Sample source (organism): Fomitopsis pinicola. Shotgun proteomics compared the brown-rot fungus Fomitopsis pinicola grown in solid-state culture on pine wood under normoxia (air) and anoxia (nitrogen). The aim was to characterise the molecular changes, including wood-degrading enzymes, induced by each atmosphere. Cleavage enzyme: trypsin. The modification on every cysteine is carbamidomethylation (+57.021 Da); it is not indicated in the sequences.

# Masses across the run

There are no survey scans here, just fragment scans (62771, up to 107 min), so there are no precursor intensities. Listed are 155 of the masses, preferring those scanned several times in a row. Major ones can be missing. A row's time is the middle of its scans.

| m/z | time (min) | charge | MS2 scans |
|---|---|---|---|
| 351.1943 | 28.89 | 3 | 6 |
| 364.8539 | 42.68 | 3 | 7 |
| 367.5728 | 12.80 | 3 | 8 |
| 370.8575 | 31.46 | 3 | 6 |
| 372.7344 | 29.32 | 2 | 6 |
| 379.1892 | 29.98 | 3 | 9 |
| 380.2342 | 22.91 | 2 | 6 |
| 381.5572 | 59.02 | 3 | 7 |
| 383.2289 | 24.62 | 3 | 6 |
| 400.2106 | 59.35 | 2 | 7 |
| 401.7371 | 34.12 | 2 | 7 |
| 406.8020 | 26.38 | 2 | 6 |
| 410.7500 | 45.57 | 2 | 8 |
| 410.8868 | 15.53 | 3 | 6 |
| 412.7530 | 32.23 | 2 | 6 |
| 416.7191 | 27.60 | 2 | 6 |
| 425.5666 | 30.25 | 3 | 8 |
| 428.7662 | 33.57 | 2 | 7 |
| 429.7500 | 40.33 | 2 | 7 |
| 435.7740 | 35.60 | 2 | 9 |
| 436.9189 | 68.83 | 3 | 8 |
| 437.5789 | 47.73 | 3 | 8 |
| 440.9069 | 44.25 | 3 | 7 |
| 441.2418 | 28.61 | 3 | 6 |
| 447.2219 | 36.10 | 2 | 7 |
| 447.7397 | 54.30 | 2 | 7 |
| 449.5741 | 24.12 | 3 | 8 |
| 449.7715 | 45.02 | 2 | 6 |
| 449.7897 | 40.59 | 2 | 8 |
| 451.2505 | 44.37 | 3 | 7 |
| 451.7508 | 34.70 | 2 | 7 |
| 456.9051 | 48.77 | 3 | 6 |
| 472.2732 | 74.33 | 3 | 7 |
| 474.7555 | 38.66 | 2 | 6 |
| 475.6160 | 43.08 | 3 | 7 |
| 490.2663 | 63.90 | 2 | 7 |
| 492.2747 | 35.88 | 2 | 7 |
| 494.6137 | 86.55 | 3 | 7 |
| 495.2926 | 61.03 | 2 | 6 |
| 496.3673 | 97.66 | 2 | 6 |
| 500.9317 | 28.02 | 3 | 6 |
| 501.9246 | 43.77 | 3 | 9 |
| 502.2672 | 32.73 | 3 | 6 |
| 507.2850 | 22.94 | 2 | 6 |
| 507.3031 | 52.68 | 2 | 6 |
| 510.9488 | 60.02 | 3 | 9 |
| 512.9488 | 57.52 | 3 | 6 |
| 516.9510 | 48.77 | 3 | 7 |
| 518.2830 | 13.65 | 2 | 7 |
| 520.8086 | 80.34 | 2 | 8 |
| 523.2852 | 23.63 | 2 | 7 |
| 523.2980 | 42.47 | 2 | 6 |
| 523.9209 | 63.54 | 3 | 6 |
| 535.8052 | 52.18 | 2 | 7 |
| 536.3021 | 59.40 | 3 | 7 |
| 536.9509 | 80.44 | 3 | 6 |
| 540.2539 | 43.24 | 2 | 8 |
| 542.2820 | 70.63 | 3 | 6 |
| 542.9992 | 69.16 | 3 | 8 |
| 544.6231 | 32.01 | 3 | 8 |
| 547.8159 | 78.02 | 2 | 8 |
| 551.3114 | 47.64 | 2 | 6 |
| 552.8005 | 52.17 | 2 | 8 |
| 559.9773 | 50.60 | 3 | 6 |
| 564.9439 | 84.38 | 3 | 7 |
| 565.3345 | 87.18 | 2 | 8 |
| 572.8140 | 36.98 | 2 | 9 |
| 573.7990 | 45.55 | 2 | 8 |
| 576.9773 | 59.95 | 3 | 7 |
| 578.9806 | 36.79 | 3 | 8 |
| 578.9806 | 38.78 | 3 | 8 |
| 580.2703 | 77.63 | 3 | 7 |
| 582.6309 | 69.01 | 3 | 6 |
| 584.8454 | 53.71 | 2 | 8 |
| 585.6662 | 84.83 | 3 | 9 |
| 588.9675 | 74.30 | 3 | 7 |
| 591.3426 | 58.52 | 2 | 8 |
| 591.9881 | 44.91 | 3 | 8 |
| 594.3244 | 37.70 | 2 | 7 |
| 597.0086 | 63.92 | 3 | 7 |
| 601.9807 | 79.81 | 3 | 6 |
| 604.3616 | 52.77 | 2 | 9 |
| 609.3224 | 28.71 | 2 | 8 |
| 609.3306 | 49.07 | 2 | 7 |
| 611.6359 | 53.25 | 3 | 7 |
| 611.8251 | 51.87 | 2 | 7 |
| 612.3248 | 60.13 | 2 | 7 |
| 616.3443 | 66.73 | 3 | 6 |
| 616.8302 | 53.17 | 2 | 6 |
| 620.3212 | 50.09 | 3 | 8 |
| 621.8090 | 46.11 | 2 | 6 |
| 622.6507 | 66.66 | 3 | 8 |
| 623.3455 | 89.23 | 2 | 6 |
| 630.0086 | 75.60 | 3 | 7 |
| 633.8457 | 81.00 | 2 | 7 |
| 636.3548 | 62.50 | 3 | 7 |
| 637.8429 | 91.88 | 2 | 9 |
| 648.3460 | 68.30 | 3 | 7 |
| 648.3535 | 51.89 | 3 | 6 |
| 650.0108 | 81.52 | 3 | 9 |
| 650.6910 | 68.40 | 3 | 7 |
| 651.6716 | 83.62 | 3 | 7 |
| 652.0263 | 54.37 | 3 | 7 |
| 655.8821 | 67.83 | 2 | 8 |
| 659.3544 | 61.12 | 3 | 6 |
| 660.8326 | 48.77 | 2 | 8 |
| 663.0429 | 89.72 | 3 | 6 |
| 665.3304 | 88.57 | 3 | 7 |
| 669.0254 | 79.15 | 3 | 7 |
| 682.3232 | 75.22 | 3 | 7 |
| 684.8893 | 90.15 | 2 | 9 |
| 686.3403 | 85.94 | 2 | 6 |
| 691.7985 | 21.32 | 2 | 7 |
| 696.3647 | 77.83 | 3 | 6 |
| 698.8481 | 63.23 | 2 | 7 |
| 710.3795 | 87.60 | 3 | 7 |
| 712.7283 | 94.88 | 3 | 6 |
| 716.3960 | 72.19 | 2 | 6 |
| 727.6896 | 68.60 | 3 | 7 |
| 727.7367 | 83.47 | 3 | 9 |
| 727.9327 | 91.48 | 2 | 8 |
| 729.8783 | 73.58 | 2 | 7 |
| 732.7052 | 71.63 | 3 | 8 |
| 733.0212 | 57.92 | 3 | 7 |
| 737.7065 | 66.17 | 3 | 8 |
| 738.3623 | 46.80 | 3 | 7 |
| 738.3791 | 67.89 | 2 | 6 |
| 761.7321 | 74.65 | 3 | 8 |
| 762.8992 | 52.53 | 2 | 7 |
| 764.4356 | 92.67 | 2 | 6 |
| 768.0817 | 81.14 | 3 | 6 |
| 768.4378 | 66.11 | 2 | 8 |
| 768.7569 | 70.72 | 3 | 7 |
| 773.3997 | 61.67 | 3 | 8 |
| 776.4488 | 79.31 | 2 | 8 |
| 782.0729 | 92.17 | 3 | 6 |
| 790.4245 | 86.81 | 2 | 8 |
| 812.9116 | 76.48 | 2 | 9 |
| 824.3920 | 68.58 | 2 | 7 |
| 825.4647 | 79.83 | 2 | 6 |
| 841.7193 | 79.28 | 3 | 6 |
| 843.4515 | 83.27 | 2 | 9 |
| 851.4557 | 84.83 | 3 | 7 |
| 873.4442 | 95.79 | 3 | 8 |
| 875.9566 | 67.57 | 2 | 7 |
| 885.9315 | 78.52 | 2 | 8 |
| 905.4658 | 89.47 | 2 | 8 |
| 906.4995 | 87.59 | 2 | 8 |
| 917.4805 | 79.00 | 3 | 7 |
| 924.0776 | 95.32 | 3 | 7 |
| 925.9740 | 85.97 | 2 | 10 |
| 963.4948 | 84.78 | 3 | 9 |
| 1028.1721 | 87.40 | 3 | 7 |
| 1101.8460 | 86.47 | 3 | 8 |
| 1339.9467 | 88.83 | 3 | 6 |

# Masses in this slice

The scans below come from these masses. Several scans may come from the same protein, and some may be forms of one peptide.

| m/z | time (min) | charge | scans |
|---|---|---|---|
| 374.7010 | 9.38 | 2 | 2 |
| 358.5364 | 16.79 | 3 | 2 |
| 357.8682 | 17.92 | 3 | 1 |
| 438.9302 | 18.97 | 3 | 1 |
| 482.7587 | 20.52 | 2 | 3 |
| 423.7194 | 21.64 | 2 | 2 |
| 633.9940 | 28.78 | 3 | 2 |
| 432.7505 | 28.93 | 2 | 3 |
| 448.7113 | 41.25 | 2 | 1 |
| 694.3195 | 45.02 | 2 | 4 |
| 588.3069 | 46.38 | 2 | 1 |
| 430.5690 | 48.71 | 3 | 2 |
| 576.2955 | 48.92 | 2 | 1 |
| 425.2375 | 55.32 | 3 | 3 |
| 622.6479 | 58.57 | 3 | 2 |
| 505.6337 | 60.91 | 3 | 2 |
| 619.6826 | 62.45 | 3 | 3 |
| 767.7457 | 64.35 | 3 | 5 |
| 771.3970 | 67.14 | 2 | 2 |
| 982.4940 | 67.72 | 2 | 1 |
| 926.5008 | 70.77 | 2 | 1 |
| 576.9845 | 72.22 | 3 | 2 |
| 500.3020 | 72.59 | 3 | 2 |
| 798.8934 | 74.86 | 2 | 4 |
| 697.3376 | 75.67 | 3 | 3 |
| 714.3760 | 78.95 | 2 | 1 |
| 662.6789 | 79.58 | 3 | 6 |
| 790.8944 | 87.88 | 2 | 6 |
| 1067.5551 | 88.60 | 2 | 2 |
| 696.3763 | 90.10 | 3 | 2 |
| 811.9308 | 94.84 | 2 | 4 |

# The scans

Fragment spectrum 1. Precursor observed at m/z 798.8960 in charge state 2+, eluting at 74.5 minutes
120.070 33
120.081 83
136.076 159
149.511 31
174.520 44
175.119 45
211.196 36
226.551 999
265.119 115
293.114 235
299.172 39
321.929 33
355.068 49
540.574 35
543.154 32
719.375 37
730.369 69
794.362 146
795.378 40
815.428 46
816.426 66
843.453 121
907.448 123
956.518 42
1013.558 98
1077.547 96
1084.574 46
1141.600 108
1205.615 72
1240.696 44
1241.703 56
Best candidate: YEVGAGLLWNAM[Oxidation]TR [strong, 90%]
Protein: FAD/NAD-binding domain-containing protein (FOMPIDRAFT_143501, S8F254, Fomitopsis schrenkii)
Ions assigned:
y1 175.119
y6 794.362
y7 907.448
y9 1077.547
y11 1205.615
b2 293.114
y6-64 730.369
y7-64 843.453
y9-64 1013.558
a2 265.119
int(GAGL) 299.172
imm. Y 136.076

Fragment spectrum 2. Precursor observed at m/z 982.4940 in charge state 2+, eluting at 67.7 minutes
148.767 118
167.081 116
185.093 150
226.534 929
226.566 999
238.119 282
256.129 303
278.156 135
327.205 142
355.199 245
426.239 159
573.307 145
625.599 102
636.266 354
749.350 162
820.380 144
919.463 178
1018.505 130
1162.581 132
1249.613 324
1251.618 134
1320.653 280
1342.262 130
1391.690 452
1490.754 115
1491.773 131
Best candidate: FAPSAVAASGSVVAIGGEDMK [very strong, 99%]
Protein: Anaphase-promoting complex subunit 4-like WD40 domain-containing protein (FOMPIDRAFT_1023695, S8FGL1, Fomitopsis schrenkii)
Ions assigned:
y2 278.156
y6 636.266
y7 749.350
y8 820.380
y9 919.463
y12 1162.581
y13 1249.613
y14 1320.653
y15 1391.690
y16 1490.754
b6 573.307
int(APS-18) 238.119
int(APS) 256.129
int(PSAV) 355.199
int(PSAVA) 426.239

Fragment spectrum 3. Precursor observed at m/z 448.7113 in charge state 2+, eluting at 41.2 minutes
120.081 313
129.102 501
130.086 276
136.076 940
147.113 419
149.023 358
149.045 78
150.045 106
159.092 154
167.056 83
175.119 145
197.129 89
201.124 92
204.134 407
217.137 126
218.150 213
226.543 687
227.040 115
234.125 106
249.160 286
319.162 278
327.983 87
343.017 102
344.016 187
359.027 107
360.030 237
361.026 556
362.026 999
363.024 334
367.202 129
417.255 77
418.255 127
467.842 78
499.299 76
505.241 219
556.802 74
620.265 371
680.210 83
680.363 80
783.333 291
Best candidate: LYDWDGK [very strong, 99%]
Protein: Anaphase-promoting complex subunit 4-like WD40 domain-containing protein (FOMPIDRAFT_1023695, S8FGL1, Fomitopsis schrenkii)
Ions assigned:
y1 147.113
y2 204.134
y3 319.162
y4 505.241
y5 620.265
y6 783.333
y1-18 129.102
y1-17 130.086
a2 249.160
imm. Y 136.076
imm. W 159.092

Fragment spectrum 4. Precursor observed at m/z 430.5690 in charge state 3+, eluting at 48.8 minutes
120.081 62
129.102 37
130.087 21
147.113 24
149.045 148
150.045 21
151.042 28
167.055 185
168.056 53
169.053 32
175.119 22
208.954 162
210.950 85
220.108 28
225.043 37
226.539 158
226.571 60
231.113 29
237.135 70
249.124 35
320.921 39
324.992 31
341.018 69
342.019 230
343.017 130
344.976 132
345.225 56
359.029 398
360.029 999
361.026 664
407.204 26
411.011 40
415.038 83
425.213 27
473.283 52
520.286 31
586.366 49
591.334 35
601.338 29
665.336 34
Best candidate: VHTSLPTFM[Oxidation]LK [strong, 90%]
Protein: FAD/NAD-binding domain-containing protein (FOMPIDRAFT_143501, S8F254, Fomitopsis schrenkii)
Ions assigned:
y1 147.113
b2 237.135
b4 425.213
y1-18 129.102
y1-17 130.087
b4-18 407.204
b5-18 520.286
imm. F 120.081

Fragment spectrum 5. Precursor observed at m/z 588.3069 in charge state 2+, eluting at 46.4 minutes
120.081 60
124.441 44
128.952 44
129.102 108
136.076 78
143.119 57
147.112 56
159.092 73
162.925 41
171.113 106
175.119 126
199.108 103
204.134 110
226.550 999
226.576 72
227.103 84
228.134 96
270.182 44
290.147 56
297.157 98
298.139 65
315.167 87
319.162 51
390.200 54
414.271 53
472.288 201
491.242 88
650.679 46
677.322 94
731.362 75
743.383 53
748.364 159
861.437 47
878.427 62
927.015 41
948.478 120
Best candidate: INSLAWTADGK [very strong, 99%]
Protein: Anaphase-promoting complex subunit 4-like WD40 domain-containing protein (FOMPIDRAFT_1023695, S8FGL1, Fomitopsis schrenkii)
Ions assigned:
y1 147.112
y2 204.134
y3 319.162
y4 390.200
y5 491.242
y6 677.322
y7 748.364
y8 861.437
y9 948.478
b2 228.134
b3 315.167
y1-18 129.102
b3-18 297.157
b3-17 298.139
imm. W 159.092

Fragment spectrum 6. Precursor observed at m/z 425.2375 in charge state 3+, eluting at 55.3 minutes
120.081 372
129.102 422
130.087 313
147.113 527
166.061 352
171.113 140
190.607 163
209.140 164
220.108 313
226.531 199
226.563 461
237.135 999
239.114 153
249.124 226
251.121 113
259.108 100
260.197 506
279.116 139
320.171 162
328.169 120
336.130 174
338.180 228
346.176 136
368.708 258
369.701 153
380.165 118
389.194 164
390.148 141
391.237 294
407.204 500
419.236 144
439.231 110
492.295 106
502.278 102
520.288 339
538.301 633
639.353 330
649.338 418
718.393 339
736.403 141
Best candidate: VHTSLPTFMLK [very strong, 99%]
Protein: FAD/NAD-binding domain-containing protein (FOMPIDRAFT_143501, S8F254, Fomitopsis schrenkii)
Ions assigned:
y1 147.113
y2 260.197
y3 391.237
y5 639.353
b2 237.135
b3 338.180
b5 538.301
b7 736.403
y1-18 129.102
y1-17 130.087
b3-18 320.171
b4-18 407.204
b5-18 520.288
b7-18 718.393
a2 209.140
precursor-18^3+ 419.236
int(HT) 239.114
int(TF) 249.124
int(FM-28) 251.121
int(FM) 279.116
int(PTF) 346.176
int(TFM) 380.165
int(HTSL) 439.231
imm. F 120.081

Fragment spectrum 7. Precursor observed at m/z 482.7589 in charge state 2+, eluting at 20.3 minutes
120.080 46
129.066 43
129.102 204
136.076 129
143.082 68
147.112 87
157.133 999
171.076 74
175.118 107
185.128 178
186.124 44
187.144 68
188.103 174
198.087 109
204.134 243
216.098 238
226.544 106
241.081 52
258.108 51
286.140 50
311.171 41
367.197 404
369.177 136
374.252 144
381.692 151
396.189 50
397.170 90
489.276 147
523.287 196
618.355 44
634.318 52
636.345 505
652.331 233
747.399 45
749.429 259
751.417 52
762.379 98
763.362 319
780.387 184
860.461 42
Best candidate: AIQEGVYGK [very strong, 99%]
Protein: FAD/NAD-binding domain-containing protein (FOMPIDRAFT_143501, S8F254, Fomitopsis schrenkii)
Ions assigned:
y1 147.112
y2 204.134
y3 367.197
y5 523.287
y6 652.331
y7 780.387
b2 185.128
y1-18 129.102
y2-18 186.124
y6-18 634.318
y7-18 762.379
y7-17 763.362
y7-18^2+ 381.692
a2 157.133
int(QE) 258.108
int(EGV) 286.140
imm. Y 136.076

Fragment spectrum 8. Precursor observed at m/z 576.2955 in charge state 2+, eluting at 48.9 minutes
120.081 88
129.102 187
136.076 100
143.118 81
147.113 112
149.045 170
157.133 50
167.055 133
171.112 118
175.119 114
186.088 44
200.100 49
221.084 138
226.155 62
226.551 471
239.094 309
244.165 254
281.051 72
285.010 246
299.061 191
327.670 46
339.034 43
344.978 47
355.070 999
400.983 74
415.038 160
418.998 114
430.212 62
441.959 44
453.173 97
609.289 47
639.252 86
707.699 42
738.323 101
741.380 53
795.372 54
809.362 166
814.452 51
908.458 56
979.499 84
Best candidate: [Acetyl]-SAHDWVAVPK [very strong, 99%]
Protein: DUF6699 domain-containing protein (FOMPIDRAFT_1024686, S8E4U0, Fomitopsis schrenkii)
Ions assigned:
y1 147.113
y2 244.165
y7 814.452
b4 453.173
b5 639.252
b6 738.323
b7 809.362
y1-18 129.102
y2-18 226.155

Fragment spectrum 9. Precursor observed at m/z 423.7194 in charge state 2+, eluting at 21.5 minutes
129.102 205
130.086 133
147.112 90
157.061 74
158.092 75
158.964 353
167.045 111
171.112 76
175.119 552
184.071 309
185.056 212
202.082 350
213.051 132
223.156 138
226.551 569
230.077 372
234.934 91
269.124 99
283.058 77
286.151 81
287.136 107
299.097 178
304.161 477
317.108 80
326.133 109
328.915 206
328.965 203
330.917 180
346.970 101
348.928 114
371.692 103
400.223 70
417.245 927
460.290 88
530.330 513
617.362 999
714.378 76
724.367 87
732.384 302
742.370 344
Best candidate: NDSLIER [very strong, 99%]
Protein: FAD/NAD-binding domain-containing protein (FOMPIDRAFT_143501, S8F254, Fomitopsis schrenkii)
Ions assigned:
y1 175.119
y2 304.161
y3 417.245
y4 530.330
y5 617.362
y6 732.384
b2 230.077
b3 317.108
y1-17 158.092
y2-18 286.151
y2-17 287.136
y3-17 400.223
y6-18 714.378
b2-17 213.051
b3-18 299.097
a2 202.082

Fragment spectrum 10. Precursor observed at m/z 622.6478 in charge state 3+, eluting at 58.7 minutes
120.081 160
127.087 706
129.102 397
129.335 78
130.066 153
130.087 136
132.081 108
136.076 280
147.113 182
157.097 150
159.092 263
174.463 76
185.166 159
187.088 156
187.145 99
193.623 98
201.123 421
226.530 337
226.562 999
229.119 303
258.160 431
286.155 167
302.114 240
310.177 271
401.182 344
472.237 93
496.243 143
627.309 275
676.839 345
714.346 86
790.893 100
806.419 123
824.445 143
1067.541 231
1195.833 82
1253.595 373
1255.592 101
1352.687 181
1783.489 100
Best candidate: VWDIVGEDQSLKGEYK [very strong, 99%]
Protein: Anaphase-promoting complex subunit 4-like WD40 domain-containing protein (FOMPIDRAFT_1023695, S8FGL1, Fomitopsis schrenkii)
Ions assigned:
y1 147.113
y2 310.177
y4 496.243
y7 824.445
y9 1067.541
y11 1253.595
y11^2+ 627.309
y12 1352.687
y12^2+ 676.839
y14^2+ 790.893
b2 286.155
b3 401.182
y1-18 129.102
y1-17 130.087
a2 258.160
int(VG) 157.097
int(SL) 201.123
int(DI) 229.119
int(WD) 302.114
imm. Y 136.076
imm. W 159.092

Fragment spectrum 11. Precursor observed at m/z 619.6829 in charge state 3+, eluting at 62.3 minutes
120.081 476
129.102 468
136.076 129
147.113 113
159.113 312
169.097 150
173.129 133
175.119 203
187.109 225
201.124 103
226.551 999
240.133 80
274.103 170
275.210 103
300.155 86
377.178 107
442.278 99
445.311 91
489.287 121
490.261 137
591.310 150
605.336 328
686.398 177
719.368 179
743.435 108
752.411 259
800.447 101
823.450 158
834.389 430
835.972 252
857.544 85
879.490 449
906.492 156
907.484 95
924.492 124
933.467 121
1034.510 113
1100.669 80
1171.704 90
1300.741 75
Best candidate: VSADIAEADKAILDGLKK [very strong, 99%]
Protein: FAD/NAD-binding domain-containing protein (FOMPIDRAFT_143501, S8F254, Fomitopsis schrenkii)
Ions assigned:
y1 147.113
y2 275.210
y4 445.311
y8 857.544
y10 1100.669
y11 1171.704
y12 1300.741
y13^2+ 686.398
y15^2+ 800.447
y16^2+ 835.972
y17^2+ 879.490
b2 187.109
y1-18 129.102
b2-18 169.097
b3-18 240.133
a2 159.113
int(SAD) 274.103
int(ADI) 300.155

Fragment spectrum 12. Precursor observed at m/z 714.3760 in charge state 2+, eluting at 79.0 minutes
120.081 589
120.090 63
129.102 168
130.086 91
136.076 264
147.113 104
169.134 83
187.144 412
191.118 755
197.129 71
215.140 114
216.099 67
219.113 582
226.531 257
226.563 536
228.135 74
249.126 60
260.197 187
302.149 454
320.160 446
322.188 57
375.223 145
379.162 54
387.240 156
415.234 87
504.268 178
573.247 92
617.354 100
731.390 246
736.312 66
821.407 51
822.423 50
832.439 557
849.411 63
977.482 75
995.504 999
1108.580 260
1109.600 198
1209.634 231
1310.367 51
Best candidate: AFTLYTNLEDLK [very strong, 99%]
Protein: FAD/NAD-binding domain-containing protein (FOMPIDRAFT_143501, S8F254, Fomitopsis schrenkii)
Ions assigned:
y1 147.113
y2 260.197
y3 375.223
y4 504.268
y5 617.354
y6 731.390
y7 832.439
y8 995.504
y9 1108.580
y10 1209.634
b2 219.113
b3 320.160
y1-18 129.102
y1-17 130.086
y8-18 977.482
b3-18 302.149
b4-18 415.234
a2 191.118
int(TL-28) 187.144
int(TL-18) 197.129
int(TL) 215.140
int(TN) 216.099
int(NL) 228.135
int(FT) 249.126
int(YTN) 379.162
imm. F 120.081
imm. Y 136.076

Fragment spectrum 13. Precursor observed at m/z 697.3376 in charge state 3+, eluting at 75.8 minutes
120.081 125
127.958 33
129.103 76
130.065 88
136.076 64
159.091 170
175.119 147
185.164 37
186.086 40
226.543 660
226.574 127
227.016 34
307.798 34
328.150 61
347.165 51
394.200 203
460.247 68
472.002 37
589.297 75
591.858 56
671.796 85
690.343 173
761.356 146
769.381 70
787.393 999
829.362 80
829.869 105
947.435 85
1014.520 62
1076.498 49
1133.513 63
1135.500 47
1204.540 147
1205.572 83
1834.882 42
Best candidate: IFHDTFWEGAVPTEIGDR [very strong, 99%]
Protein: FAD/NAD-binding domain-containing protein (FOMPIDRAFT_143501, S8F254, Fomitopsis schrenkii)
Ions assigned:
y1 175.119
y3 347.165
y4 460.247
y5 589.297
y6 690.343
y7 787.393
y7^2+ 394.200
y10 1014.520
b6 761.356
b7 947.435
b8 1076.498
b9 1133.513
b10 1204.540
y7-18 769.381
int(PTE) 328.150
imm. F 120.081
imm. W 159.091

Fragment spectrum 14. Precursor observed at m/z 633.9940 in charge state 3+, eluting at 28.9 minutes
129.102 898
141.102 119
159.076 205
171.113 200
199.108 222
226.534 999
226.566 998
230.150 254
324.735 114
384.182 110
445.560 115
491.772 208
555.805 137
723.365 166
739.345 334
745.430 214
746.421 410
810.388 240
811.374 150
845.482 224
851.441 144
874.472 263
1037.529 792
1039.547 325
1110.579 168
Best candidate: TPANAATYAGHVQTATVAR [strong, 90%]
Protein: Anaphase-promoting complex subunit 4-like WD40 domain-containing protein (FOMPIDRAFT_1023695, S8FGL1, Fomitopsis schrenkii)
Ions assigned:
y7 746.421
y8 845.482
y9^2+ 491.772
y10 1039.547
y11^2+ 555.805
y14^2+ 723.365
y17^2+ 851.441
b2 199.108
b4 384.182
a2 171.113

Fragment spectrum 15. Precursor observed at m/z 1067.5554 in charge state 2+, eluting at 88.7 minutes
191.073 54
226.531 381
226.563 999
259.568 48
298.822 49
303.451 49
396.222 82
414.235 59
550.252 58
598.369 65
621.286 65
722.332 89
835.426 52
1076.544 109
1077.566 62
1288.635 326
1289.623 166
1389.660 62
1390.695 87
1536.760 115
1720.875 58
Best candidate: GVVSALAFTPDGALLTAGDSSGK [strong, 90%]
Protein: Anaphase-promoting complex subunit 4-like WD40 domain-containing protein (FOMPIDRAFT_1023695, S8FGL1, Fomitopsis schrenkii)
Ions assigned:
y6 550.252
y7 621.286
y8 722.332
y9 835.426
y12 1076.544
y14 1288.635
y15 1389.660
y16 1536.760
y18 1720.875
b5 414.235
b5-18 396.222

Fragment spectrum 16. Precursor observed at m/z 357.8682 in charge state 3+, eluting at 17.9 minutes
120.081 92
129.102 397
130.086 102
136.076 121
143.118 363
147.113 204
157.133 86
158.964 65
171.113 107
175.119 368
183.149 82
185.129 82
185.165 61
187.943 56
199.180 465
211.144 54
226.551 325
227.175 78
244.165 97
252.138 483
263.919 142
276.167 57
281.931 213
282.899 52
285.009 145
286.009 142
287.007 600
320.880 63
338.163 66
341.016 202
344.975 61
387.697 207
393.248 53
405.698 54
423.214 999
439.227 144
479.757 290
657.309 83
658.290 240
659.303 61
Best candidate: IIAVGDGRDR [very strong, 99%]
Protein: Anaphase-promoting complex subunit 4-like WD40 domain-containing protein (FOMPIDRAFT_1023695, S8FGL1, Fomitopsis schrenkii)
Ions assigned:
y1 175.119
y4^2+ 252.138
y6^2+ 338.163
y7^2+ 387.697
y8^2+ 423.214
y9^2+ 479.757
b2 227.175
y6-18 657.309
y6-17 658.290
a2 199.180
int(AV-28) 143.118
int(IA-28) 157.133
int(AV) 171.113
int(IA) 185.129

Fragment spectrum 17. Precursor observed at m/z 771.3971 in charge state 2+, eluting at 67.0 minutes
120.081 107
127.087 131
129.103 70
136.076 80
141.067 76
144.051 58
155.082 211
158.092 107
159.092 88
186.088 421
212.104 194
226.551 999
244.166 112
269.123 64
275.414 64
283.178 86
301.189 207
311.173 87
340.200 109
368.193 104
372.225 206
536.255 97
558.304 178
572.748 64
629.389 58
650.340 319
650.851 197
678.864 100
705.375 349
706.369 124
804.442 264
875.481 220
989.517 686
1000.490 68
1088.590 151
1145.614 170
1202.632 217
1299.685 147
Best candidate: NAGPGGVNAVFWAGPK [very strong, 99%]
Protein: Anaphase-promoting complex subunit 4-like WD40 domain-containing protein (FOMPIDRAFT_1023695, S8FGL1, Fomitopsis schrenkii)
Ions assigned:
y2 244.166
y3 301.189
y4 372.225
y5 558.304
y6 705.375
y7 804.442
y8 875.481
y9 989.517
y10 1088.590
y11 1145.614
y12 1202.632
y13 1299.685
y13^2+ 650.340
y14^2+ 678.864
b2 186.088
y1-18 129.103
y3-18 283.178
a2 158.092
int(GP-28) 127.087
int(GP) 155.082
int(GPG) 212.104
int(GPGG) 269.123
int(PGGV) 311.173
imm. F 120.081
imm. W 159.092

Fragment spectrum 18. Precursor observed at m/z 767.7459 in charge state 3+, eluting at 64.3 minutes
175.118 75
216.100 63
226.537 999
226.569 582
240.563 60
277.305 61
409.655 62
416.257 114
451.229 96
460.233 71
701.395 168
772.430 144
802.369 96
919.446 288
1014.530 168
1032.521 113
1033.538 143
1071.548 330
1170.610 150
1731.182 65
Best candidate: SFSKGDPTVLVVGGGQAGLDVAAR [strong, 90%]
Protein: FAD/NAD-binding domain-containing protein (FOMPIDRAFT_143501, S8F254, Fomitopsis schrenkii)
Ions assigned:
y1 175.118
y4 416.257
y7 701.395
y8 772.430
y11 1014.530
y12 1071.548
y13 1170.610
b9 919.446
b9^2+ 460.233
b10 1032.521
b8-18 802.369
b9-18^2+ 451.229

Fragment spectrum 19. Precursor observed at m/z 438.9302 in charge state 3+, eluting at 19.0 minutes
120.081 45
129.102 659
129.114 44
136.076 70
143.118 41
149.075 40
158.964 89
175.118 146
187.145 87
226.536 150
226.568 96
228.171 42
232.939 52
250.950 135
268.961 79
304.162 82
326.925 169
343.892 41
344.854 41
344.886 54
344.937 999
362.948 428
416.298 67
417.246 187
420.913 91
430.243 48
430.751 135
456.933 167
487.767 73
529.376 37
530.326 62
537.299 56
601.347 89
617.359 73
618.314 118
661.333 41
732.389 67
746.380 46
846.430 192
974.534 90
Against scan 9, the neutral mass is about 468.34 Da heavier. The peaks in common include that scan's y1, y2, y3, y4, y5 and y6.
Best candidate: IKVKNDSLIER [very strong, 99%]
Protein: FAD/NAD-binding domain-containing protein (FOMPIDRAFT_143501, S8F254, Fomitopsis schrenkii)
Ions assigned:
y1 175.118
y2 304.162
y3 417.246
y4 530.326
y5 617.359
y6 732.389
y7 846.430
y8 974.534
y8^2+ 487.767
y9^2+ 537.299
y10^2+ 601.347
imm. R 129.114

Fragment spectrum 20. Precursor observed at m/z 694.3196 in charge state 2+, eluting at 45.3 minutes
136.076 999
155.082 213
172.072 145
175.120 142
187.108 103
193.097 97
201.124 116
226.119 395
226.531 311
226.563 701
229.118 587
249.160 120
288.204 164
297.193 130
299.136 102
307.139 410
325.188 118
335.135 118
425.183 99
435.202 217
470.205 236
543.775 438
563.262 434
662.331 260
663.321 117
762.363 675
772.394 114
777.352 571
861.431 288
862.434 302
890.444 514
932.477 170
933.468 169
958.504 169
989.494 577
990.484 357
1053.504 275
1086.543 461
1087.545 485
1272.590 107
Best candidate: GGGYYLDVGACQK [very strong, 99%]
Protein: FAD/NAD-binding domain-containing protein (FOMPIDRAFT_143501, S8F254, Fomitopsis schrenkii)
Ions assigned:
y3 435.202
y5 563.262
y6 662.331
y7 777.352
y8 890.444
y9 1053.504
b3 172.072
b4 335.135
a4 307.139
imm. Y 136.076
Apparently also in the isolation window: IDAPGAVSEEELR/2 at m/z 693.35, with y1 175.120, b2 229.118, y2 288.204, y6 762.363, y7 861.431, y9 989.494, y10 1086.543

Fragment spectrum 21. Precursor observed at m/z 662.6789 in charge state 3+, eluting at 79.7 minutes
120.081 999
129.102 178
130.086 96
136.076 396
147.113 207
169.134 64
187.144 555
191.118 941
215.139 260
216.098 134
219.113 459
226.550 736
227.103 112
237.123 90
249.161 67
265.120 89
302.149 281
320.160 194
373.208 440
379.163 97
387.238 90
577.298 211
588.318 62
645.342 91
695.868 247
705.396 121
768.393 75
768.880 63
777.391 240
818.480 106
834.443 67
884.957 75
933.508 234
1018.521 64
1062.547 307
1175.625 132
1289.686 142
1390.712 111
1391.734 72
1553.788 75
Against scan 12, the neutral mass is about 558.28 Da heavier. Shared peaks include scan 12's b2, b3 and y1. Shifted by that mass: that scan's y2 to 818.480 (y7 here), y3 to 933.508 (y8 here), y4 to 1062.547 (y9 here), y5 to 1175.625 (y10 here), y6 to 1289.686 (y11 here).
Best candidate: AFTLYTNLEDLKGFPEK [very strong, 99%]
Protein: FAD/NAD-binding domain-containing protein (FOMPIDRAFT_143501, S8F254, Fomitopsis schrenkii)
Ions assigned:
y1 147.113
y3 373.208
y5 577.298
y6 705.396
y7 818.480
y8 933.508
y9 1062.547
y10 1175.625
y10^2+ 588.318
y11 1289.686
y11^2+ 645.342
y12 1390.712
y12^2+ 695.868
y13 1553.788
y13^2+ 777.391
b2 219.113
b3 320.160
y1-18 129.102
y1-17 130.086
y13-18^2+ 768.393
y13-17^2+ 768.880
b3-18 302.149
b12-18 1391.734
a2 191.118
int(TL-28) 187.144
int(TL) 215.139
int(TN) 216.098
int(PE) 227.103
int(YT-28) 237.123
int(YT) 265.120
int(YTN) 379.163
imm. F 120.081
imm. Y 136.076

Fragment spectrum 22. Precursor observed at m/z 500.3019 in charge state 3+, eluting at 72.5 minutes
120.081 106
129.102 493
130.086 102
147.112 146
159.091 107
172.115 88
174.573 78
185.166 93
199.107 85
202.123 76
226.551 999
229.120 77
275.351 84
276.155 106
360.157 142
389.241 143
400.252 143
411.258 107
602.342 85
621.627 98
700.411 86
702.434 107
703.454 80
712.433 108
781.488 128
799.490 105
Best candidate: LKMLDVPTLVIEK [strong, 90%]
Protein: FAD/NAD-binding domain-containing protein (FOMPIDRAFT_143501, S8F254, Fomitopsis schrenkii)
Ions assigned:
y1 147.112
y2 276.155
y3 389.241
y6 702.434
y7 799.490
y7^2+ 400.252
b6 700.411
y1-18 129.102
y1-17 130.086
y7-18 781.488
int(MLD) 360.157
int(VPTL) 411.258

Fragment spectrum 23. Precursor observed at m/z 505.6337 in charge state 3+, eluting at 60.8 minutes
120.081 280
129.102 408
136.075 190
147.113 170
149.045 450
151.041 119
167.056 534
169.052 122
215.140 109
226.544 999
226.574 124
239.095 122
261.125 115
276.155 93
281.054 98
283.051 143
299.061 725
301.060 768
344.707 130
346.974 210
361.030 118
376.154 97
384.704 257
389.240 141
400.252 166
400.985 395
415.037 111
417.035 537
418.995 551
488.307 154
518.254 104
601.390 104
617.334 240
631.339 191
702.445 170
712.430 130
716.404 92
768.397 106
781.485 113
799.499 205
Compared with scan 22, the neutral mass is about 16.00 Da heavier. Shared peaks include that scan's y1, y2, y3, y6, y7 and y7^2+. Moved by the same mass: scan 22's b6 to 716.404.
Best candidate: LKM[Oxidation]LDVPTLVIEK [very strong, 99%]
Protein: FAD/NAD-binding domain-containing protein (FOMPIDRAFT_143501, S8F254, Fomitopsis schrenkii)
Ions assigned:
y1 147.113
y2 276.155
y3 389.240
y4 488.307
y5 601.390
y6 702.445
y7 799.499
y7^2+ 400.252
b5 617.334
b6 716.404
y1-18 129.102
y7-18 781.485

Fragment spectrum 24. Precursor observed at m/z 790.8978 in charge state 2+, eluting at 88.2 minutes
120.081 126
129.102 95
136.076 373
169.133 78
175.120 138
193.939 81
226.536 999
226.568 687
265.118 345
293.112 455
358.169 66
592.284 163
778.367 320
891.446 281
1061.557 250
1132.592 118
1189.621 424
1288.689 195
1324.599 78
Against scan 1, the neutral mass is about 16.00 Da lighter. The peaks in common include that scan's b2 and y1. Moved by the same mass: scan 1's y6 to 778.367, y7 to 891.446, y9 to 1061.557, y11 to 1189.621.
Best candidate: YEVGAGLLWNAMTR [very strong, 99%]
Protein: FAD/NAD-binding domain-containing protein (FOMPIDRAFT_143501, S8F254, Fomitopsis schrenkii)
Ions assigned:
y1 175.120
y5 592.284
y6 778.367
y7 891.446
y9 1061.557
y10 1132.592
y11 1189.621
y12 1288.689
b2 293.112
a2 265.118
imm. Y 136.076

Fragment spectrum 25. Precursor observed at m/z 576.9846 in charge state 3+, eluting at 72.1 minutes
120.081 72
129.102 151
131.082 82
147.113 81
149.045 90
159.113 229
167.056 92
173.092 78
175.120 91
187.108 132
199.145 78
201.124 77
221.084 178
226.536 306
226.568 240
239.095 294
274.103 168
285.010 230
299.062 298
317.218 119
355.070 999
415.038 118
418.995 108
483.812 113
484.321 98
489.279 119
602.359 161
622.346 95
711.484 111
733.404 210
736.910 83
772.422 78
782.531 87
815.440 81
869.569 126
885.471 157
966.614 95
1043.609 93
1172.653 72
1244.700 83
Relative to scan 11, the neutral mass is about 128.09 Da lighter. The peaks in common include scan 11's b2 and y1. Moved by the same mass, divided by the ion's charge: that scan's y4 to 317.218 (y3 here), y11 to 1043.609 (y10 here), y12 to 1172.653 (y11 here), y13^2+ to 622.346 (y12^2+ here), y17^2+ to 815.440 (y16^2+ here).
Best candidate: VSADIAEADKAILDGLK [strong, 90%]
Protein: FAD/NAD-binding domain-containing protein (FOMPIDRAFT_143501, S8F254, Fomitopsis schrenkii)
Ions assigned:
y1 147.113
y3 317.218
y3^2+ 159.113
y10 1043.609
y11 1172.653
y12^2+ 622.346
y16^2+ 815.440
b2 187.108
y1-18 129.102
Apparently also in the isolation window: KLDVLSNDIMINSLR/3 at m/z 577.65, with y1 175.120, y4 489.279, y5 602.359, y6 733.404, b8 885.471

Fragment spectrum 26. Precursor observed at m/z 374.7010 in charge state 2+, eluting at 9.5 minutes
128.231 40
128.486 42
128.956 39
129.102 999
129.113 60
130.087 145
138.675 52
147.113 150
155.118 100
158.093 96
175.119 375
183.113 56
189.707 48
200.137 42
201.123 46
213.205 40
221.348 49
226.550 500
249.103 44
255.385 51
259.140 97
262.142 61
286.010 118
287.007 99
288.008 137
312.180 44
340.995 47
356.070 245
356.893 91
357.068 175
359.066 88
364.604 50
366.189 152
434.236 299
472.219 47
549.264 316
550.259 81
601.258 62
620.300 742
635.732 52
Best candidate: KADGTTR [moderate, 80%]; other [very weak, 20%]
Protein: FAD/NAD-binding domain-containing protein (FOMPIDRAFT_143501, S8F254, Fomitopsis schrenkii), if the peptide is right
Ions assigned:
y1 175.119
y4 434.236
y5 549.264
y6 620.300
b2 200.137
y1-17 158.093
y2-17 259.140
b2-17 183.113
precursor-17^2+ 366.189
imm. R 129.113

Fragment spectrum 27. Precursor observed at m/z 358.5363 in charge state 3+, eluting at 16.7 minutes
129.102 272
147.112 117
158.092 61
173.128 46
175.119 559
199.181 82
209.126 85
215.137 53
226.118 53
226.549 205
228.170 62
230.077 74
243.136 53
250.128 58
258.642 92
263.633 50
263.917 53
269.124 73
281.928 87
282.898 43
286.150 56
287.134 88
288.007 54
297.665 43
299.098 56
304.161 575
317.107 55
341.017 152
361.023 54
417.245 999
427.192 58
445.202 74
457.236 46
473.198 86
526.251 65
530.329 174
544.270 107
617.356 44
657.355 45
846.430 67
Against scan 9, this peptide measures about 227.16 Da heavier. Recurring here: that scan's y1, y2, y3, y4 and y5. Moved by the same mass: that scan's b2 to 457.236 (b4 here), b3 to 544.270 (b5 here).
Best candidate: VKNDSLIER [very strong, 98%]
Protein: FAD/NAD-binding domain-containing protein (FOMPIDRAFT_143501, S8F254, Fomitopsis schrenkii)
Ions assigned:
y1 175.119
y2 304.161
y3 417.245
y3^2+ 209.126
y4 530.329
y5 617.356
y7 846.430
b2 228.170
b4 457.236
b5 544.270
b6 657.355
y1-17 158.092
y2-18 286.150
y2-17 287.134
b5-18^2+ 263.633
int(IE-28) 215.137
int(ND) 230.077
int(IE) 243.136
int(NDS-18) 299.098
int(NDS) 317.107
int(KNDS) 445.202

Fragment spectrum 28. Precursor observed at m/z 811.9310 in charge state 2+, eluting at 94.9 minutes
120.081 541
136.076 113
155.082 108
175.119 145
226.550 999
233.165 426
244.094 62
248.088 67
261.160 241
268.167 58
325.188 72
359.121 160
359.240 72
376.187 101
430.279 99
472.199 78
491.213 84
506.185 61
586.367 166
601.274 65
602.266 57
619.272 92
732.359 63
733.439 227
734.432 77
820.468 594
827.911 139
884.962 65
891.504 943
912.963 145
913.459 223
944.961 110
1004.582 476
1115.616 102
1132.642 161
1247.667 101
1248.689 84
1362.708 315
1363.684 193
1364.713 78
Best candidate: FLDDQLASFGVAGLR[Methyl] [very weak, 30%]; other [moderate, 70%]
Protein: FAD/NAD-binding domain-containing protein (FOMPIDRAFT_143501, S8F254, Fomitopsis schrenkii), if the peptide is right
Ions assigned:
y3 359.240
y4 430.279
y6 586.367
y7 733.439
y8 820.468
y9 891.504
y10 1004.582
y11 1132.642
y12 1247.667
y13 1362.708
b2 261.160
b3 376.187
b4 491.213
b5 619.272
b6 732.359
y11-17 1115.616
a2 233.165
int(DQ) 244.094
int(DDQ) 359.121
imm. F 120.081

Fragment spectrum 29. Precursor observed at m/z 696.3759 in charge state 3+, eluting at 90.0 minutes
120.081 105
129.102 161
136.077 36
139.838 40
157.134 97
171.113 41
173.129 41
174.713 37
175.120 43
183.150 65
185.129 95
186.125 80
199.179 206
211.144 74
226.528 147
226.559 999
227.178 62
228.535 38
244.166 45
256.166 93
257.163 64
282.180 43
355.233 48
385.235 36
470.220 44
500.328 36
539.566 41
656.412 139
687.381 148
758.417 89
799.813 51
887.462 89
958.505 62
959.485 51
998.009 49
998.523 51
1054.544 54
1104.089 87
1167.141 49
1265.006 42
Best candidate: ALAVAADATVFVAEAGGVEAVR [strong, 90%]
Protein: Anaphase-promoting complex subunit 4-like WD40 domain-containing protein (FOMPIDRAFT_1023695, S8FGL1, Fomitopsis schrenkii)
Ions assigned:
y1 175.120
y7 687.381
y8 758.417
y9 887.462
y10 958.505
b2 185.129
b3 256.166
b4 355.233
y2-17 257.163
a2 157.134
imm. F 120.081

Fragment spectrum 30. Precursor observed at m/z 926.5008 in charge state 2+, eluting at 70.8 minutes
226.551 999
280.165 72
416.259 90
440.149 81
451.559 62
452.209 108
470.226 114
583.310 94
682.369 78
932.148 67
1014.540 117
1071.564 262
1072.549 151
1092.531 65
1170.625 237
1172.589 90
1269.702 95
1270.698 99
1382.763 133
Compared with scan 18, the neutral mass is about 449.23 Da lighter. The peaks in common include that scan's y4, y11, y12 and y13. Shifted by that mass: that scan's b9 to 470.226 (b5 here).
Best candidate: GDPTVLVVGGGQAGLDVAAR [strong, 90%]
Protein: FAD/NAD-binding domain-containing protein (FOMPIDRAFT_143501, S8F254, Fomitopsis schrenkii)
Ions assigned:
y4 416.259
y11 1014.540
y12 1071.564
y13 1170.625
y14 1269.702
y15 1382.763
b5 470.226
b6 583.310
b7 682.369
b5-18 452.209
y14 13C 1270.698

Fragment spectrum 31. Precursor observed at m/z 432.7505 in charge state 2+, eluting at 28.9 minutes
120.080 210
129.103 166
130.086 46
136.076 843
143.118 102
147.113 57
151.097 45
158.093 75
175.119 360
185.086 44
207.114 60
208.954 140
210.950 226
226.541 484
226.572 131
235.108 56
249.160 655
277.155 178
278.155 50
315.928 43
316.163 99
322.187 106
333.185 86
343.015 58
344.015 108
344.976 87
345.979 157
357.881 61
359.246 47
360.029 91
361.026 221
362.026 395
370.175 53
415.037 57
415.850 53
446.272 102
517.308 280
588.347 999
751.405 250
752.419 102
Best candidate: none found

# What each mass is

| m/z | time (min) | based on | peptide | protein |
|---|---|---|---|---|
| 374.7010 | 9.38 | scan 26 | KADGTTR (uncertain) | FAD/NAD-binding domain-containing protein (S8F254), if the peptide is right |
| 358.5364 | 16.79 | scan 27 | VKNDSLIER | FAD/NAD-binding domain-containing protein (S8F254) |
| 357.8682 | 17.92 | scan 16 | IIAVGDGRDR | Anaphase-promoting complex subunit 4-like WD40 domain-containing protein (S8FGL1) |
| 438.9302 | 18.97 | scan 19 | IKVKNDSLIER | FAD/NAD-binding domain-containing protein (S8F254) |
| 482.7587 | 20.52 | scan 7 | AIQEGVYGK | FAD/NAD-binding domain-containing protein (S8F254) |
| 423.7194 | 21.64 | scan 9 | NDSLIER | FAD/NAD-binding domain-containing protein (S8F254) |
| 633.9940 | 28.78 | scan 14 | TPANAATYAGHVQTATVAR | Anaphase-promoting complex subunit 4-like WD40 domain-containing protein (S8FGL1) |
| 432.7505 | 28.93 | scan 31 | no label | - |
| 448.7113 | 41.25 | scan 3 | LYDWDGK | Anaphase-promoting complex subunit 4-like WD40 domain-containing protein (S8FGL1) |
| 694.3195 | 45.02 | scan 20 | GGGYYLDVGACQK | FAD/NAD-binding domain-containing protein (S8F254) |
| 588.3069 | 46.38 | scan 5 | INSLAWTADGK | Anaphase-promoting complex subunit 4-like WD40 domain-containing protein (S8FGL1) |
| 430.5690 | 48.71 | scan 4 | VHTSLPTFM[Oxidation]LK | FAD/NAD-binding domain-containing protein (S8F254) |
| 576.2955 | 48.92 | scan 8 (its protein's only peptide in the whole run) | [Acetyl]-SAHDWVAVPK | DUF6699 domain-containing protein (S8E4U0) (rests on one peptide) |
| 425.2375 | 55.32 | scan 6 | VHTSLPTFMLK | FAD/NAD-binding domain-containing protein (S8F254) |
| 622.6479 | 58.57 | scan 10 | VWDIVGEDQSLKGEYK | Anaphase-promoting complex subunit 4-like WD40 domain-containing protein (S8FGL1) |
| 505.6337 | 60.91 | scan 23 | LKM[Oxidation]LDVPTLVIEK | FAD/NAD-binding domain-containing protein (S8F254) |
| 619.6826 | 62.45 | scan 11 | VSADIAEADKAILDGLKK | FAD/NAD-binding domain-containing protein (S8F254) |
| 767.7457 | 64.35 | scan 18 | SFSKGDPTVLVVGGGQAGLDVAAR | FAD/NAD-binding domain-containing protein (S8F254) |
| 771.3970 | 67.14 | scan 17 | NAGPGGVNAVFWAGPK | Anaphase-promoting complex subunit 4-like WD40 domain-containing protein (S8FGL1) |
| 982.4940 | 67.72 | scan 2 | FAPSAVAASGSVVAIGGEDMK | Anaphase-promoting complex subunit 4-like WD40 domain-containing protein (S8FGL1) |
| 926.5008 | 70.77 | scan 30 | GDPTVLVVGGGQAGLDVAAR | FAD/NAD-binding domain-containing protein (S8F254) |
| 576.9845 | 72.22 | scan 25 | VSADIAEADKAILDGLK | FAD/NAD-binding domain-containing protein (S8F254) |
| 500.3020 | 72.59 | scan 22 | LKMLDVPTLVIEK | FAD/NAD-binding domain-containing protein (S8F254) |
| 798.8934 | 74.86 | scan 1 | YEVGAGLLWNAM[Oxidation]TR | FAD/NAD-binding domain-containing protein (S8F254) |
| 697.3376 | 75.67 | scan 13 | IFHDTFWEGAVPTEIGDR | FAD/NAD-binding domain-containing protein (S8F254) |
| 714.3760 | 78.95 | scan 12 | AFTLYTNLEDLK | FAD/NAD-binding domain-containing protein (S8F254) |
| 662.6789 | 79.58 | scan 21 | AFTLYTNLEDLKGFPEK | FAD/NAD-binding domain-containing protein (S8F254) |
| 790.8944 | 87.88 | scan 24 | YEVGAGLLWNAMTR | FAD/NAD-binding domain-containing protein (S8F254) |
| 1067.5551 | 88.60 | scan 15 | GVVSALAFTPDGALLTAGDSSGK | Anaphase-promoting complex subunit 4-like WD40 domain-containing protein (S8FGL1) |
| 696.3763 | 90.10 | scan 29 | ALAVAADATVFVAEAGGVEAVR | Anaphase-promoting complex subunit 4-like WD40 domain-containing protein (S8FGL1) |
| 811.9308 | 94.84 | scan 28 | FLDDQLASFGVAGLR[Methyl] (only a guess) | FAD/NAD-binding domain-containing protein (S8F254), if the peptide is right |

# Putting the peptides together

- Scans 1, 4, 6, 7, 9, 11, 12, 13, 18, 19, 20, 21, 22, 23, 24, 25, 27 and 30: 15 peptides of FAD/NAD-binding domain-containing protein (FOMPIDRAFT_143501, S8F254, Fomitopsis schrenkii). These scans cover residues 179-195, 218-254, 435-463, 469-486, 491-517, 523-533 and 626-634 of its 638 residues. Scans 26 and 28 may belong here too.
- Scans 2, 3, 5, 10, 14, 15, 16, 17 and 29: 9 peptides of Anaphase-promoting complex subunit 4-like WD40 domain-containing protein (FOMPIDRAFT_1023695, S8FGL1, Fomitopsis schrenkii). These scans cover residues 45-63, 82-97, 115-124, 405-426, 438-458, 461-467, 480-502, 525-535 and 562-577 of its 597 residues.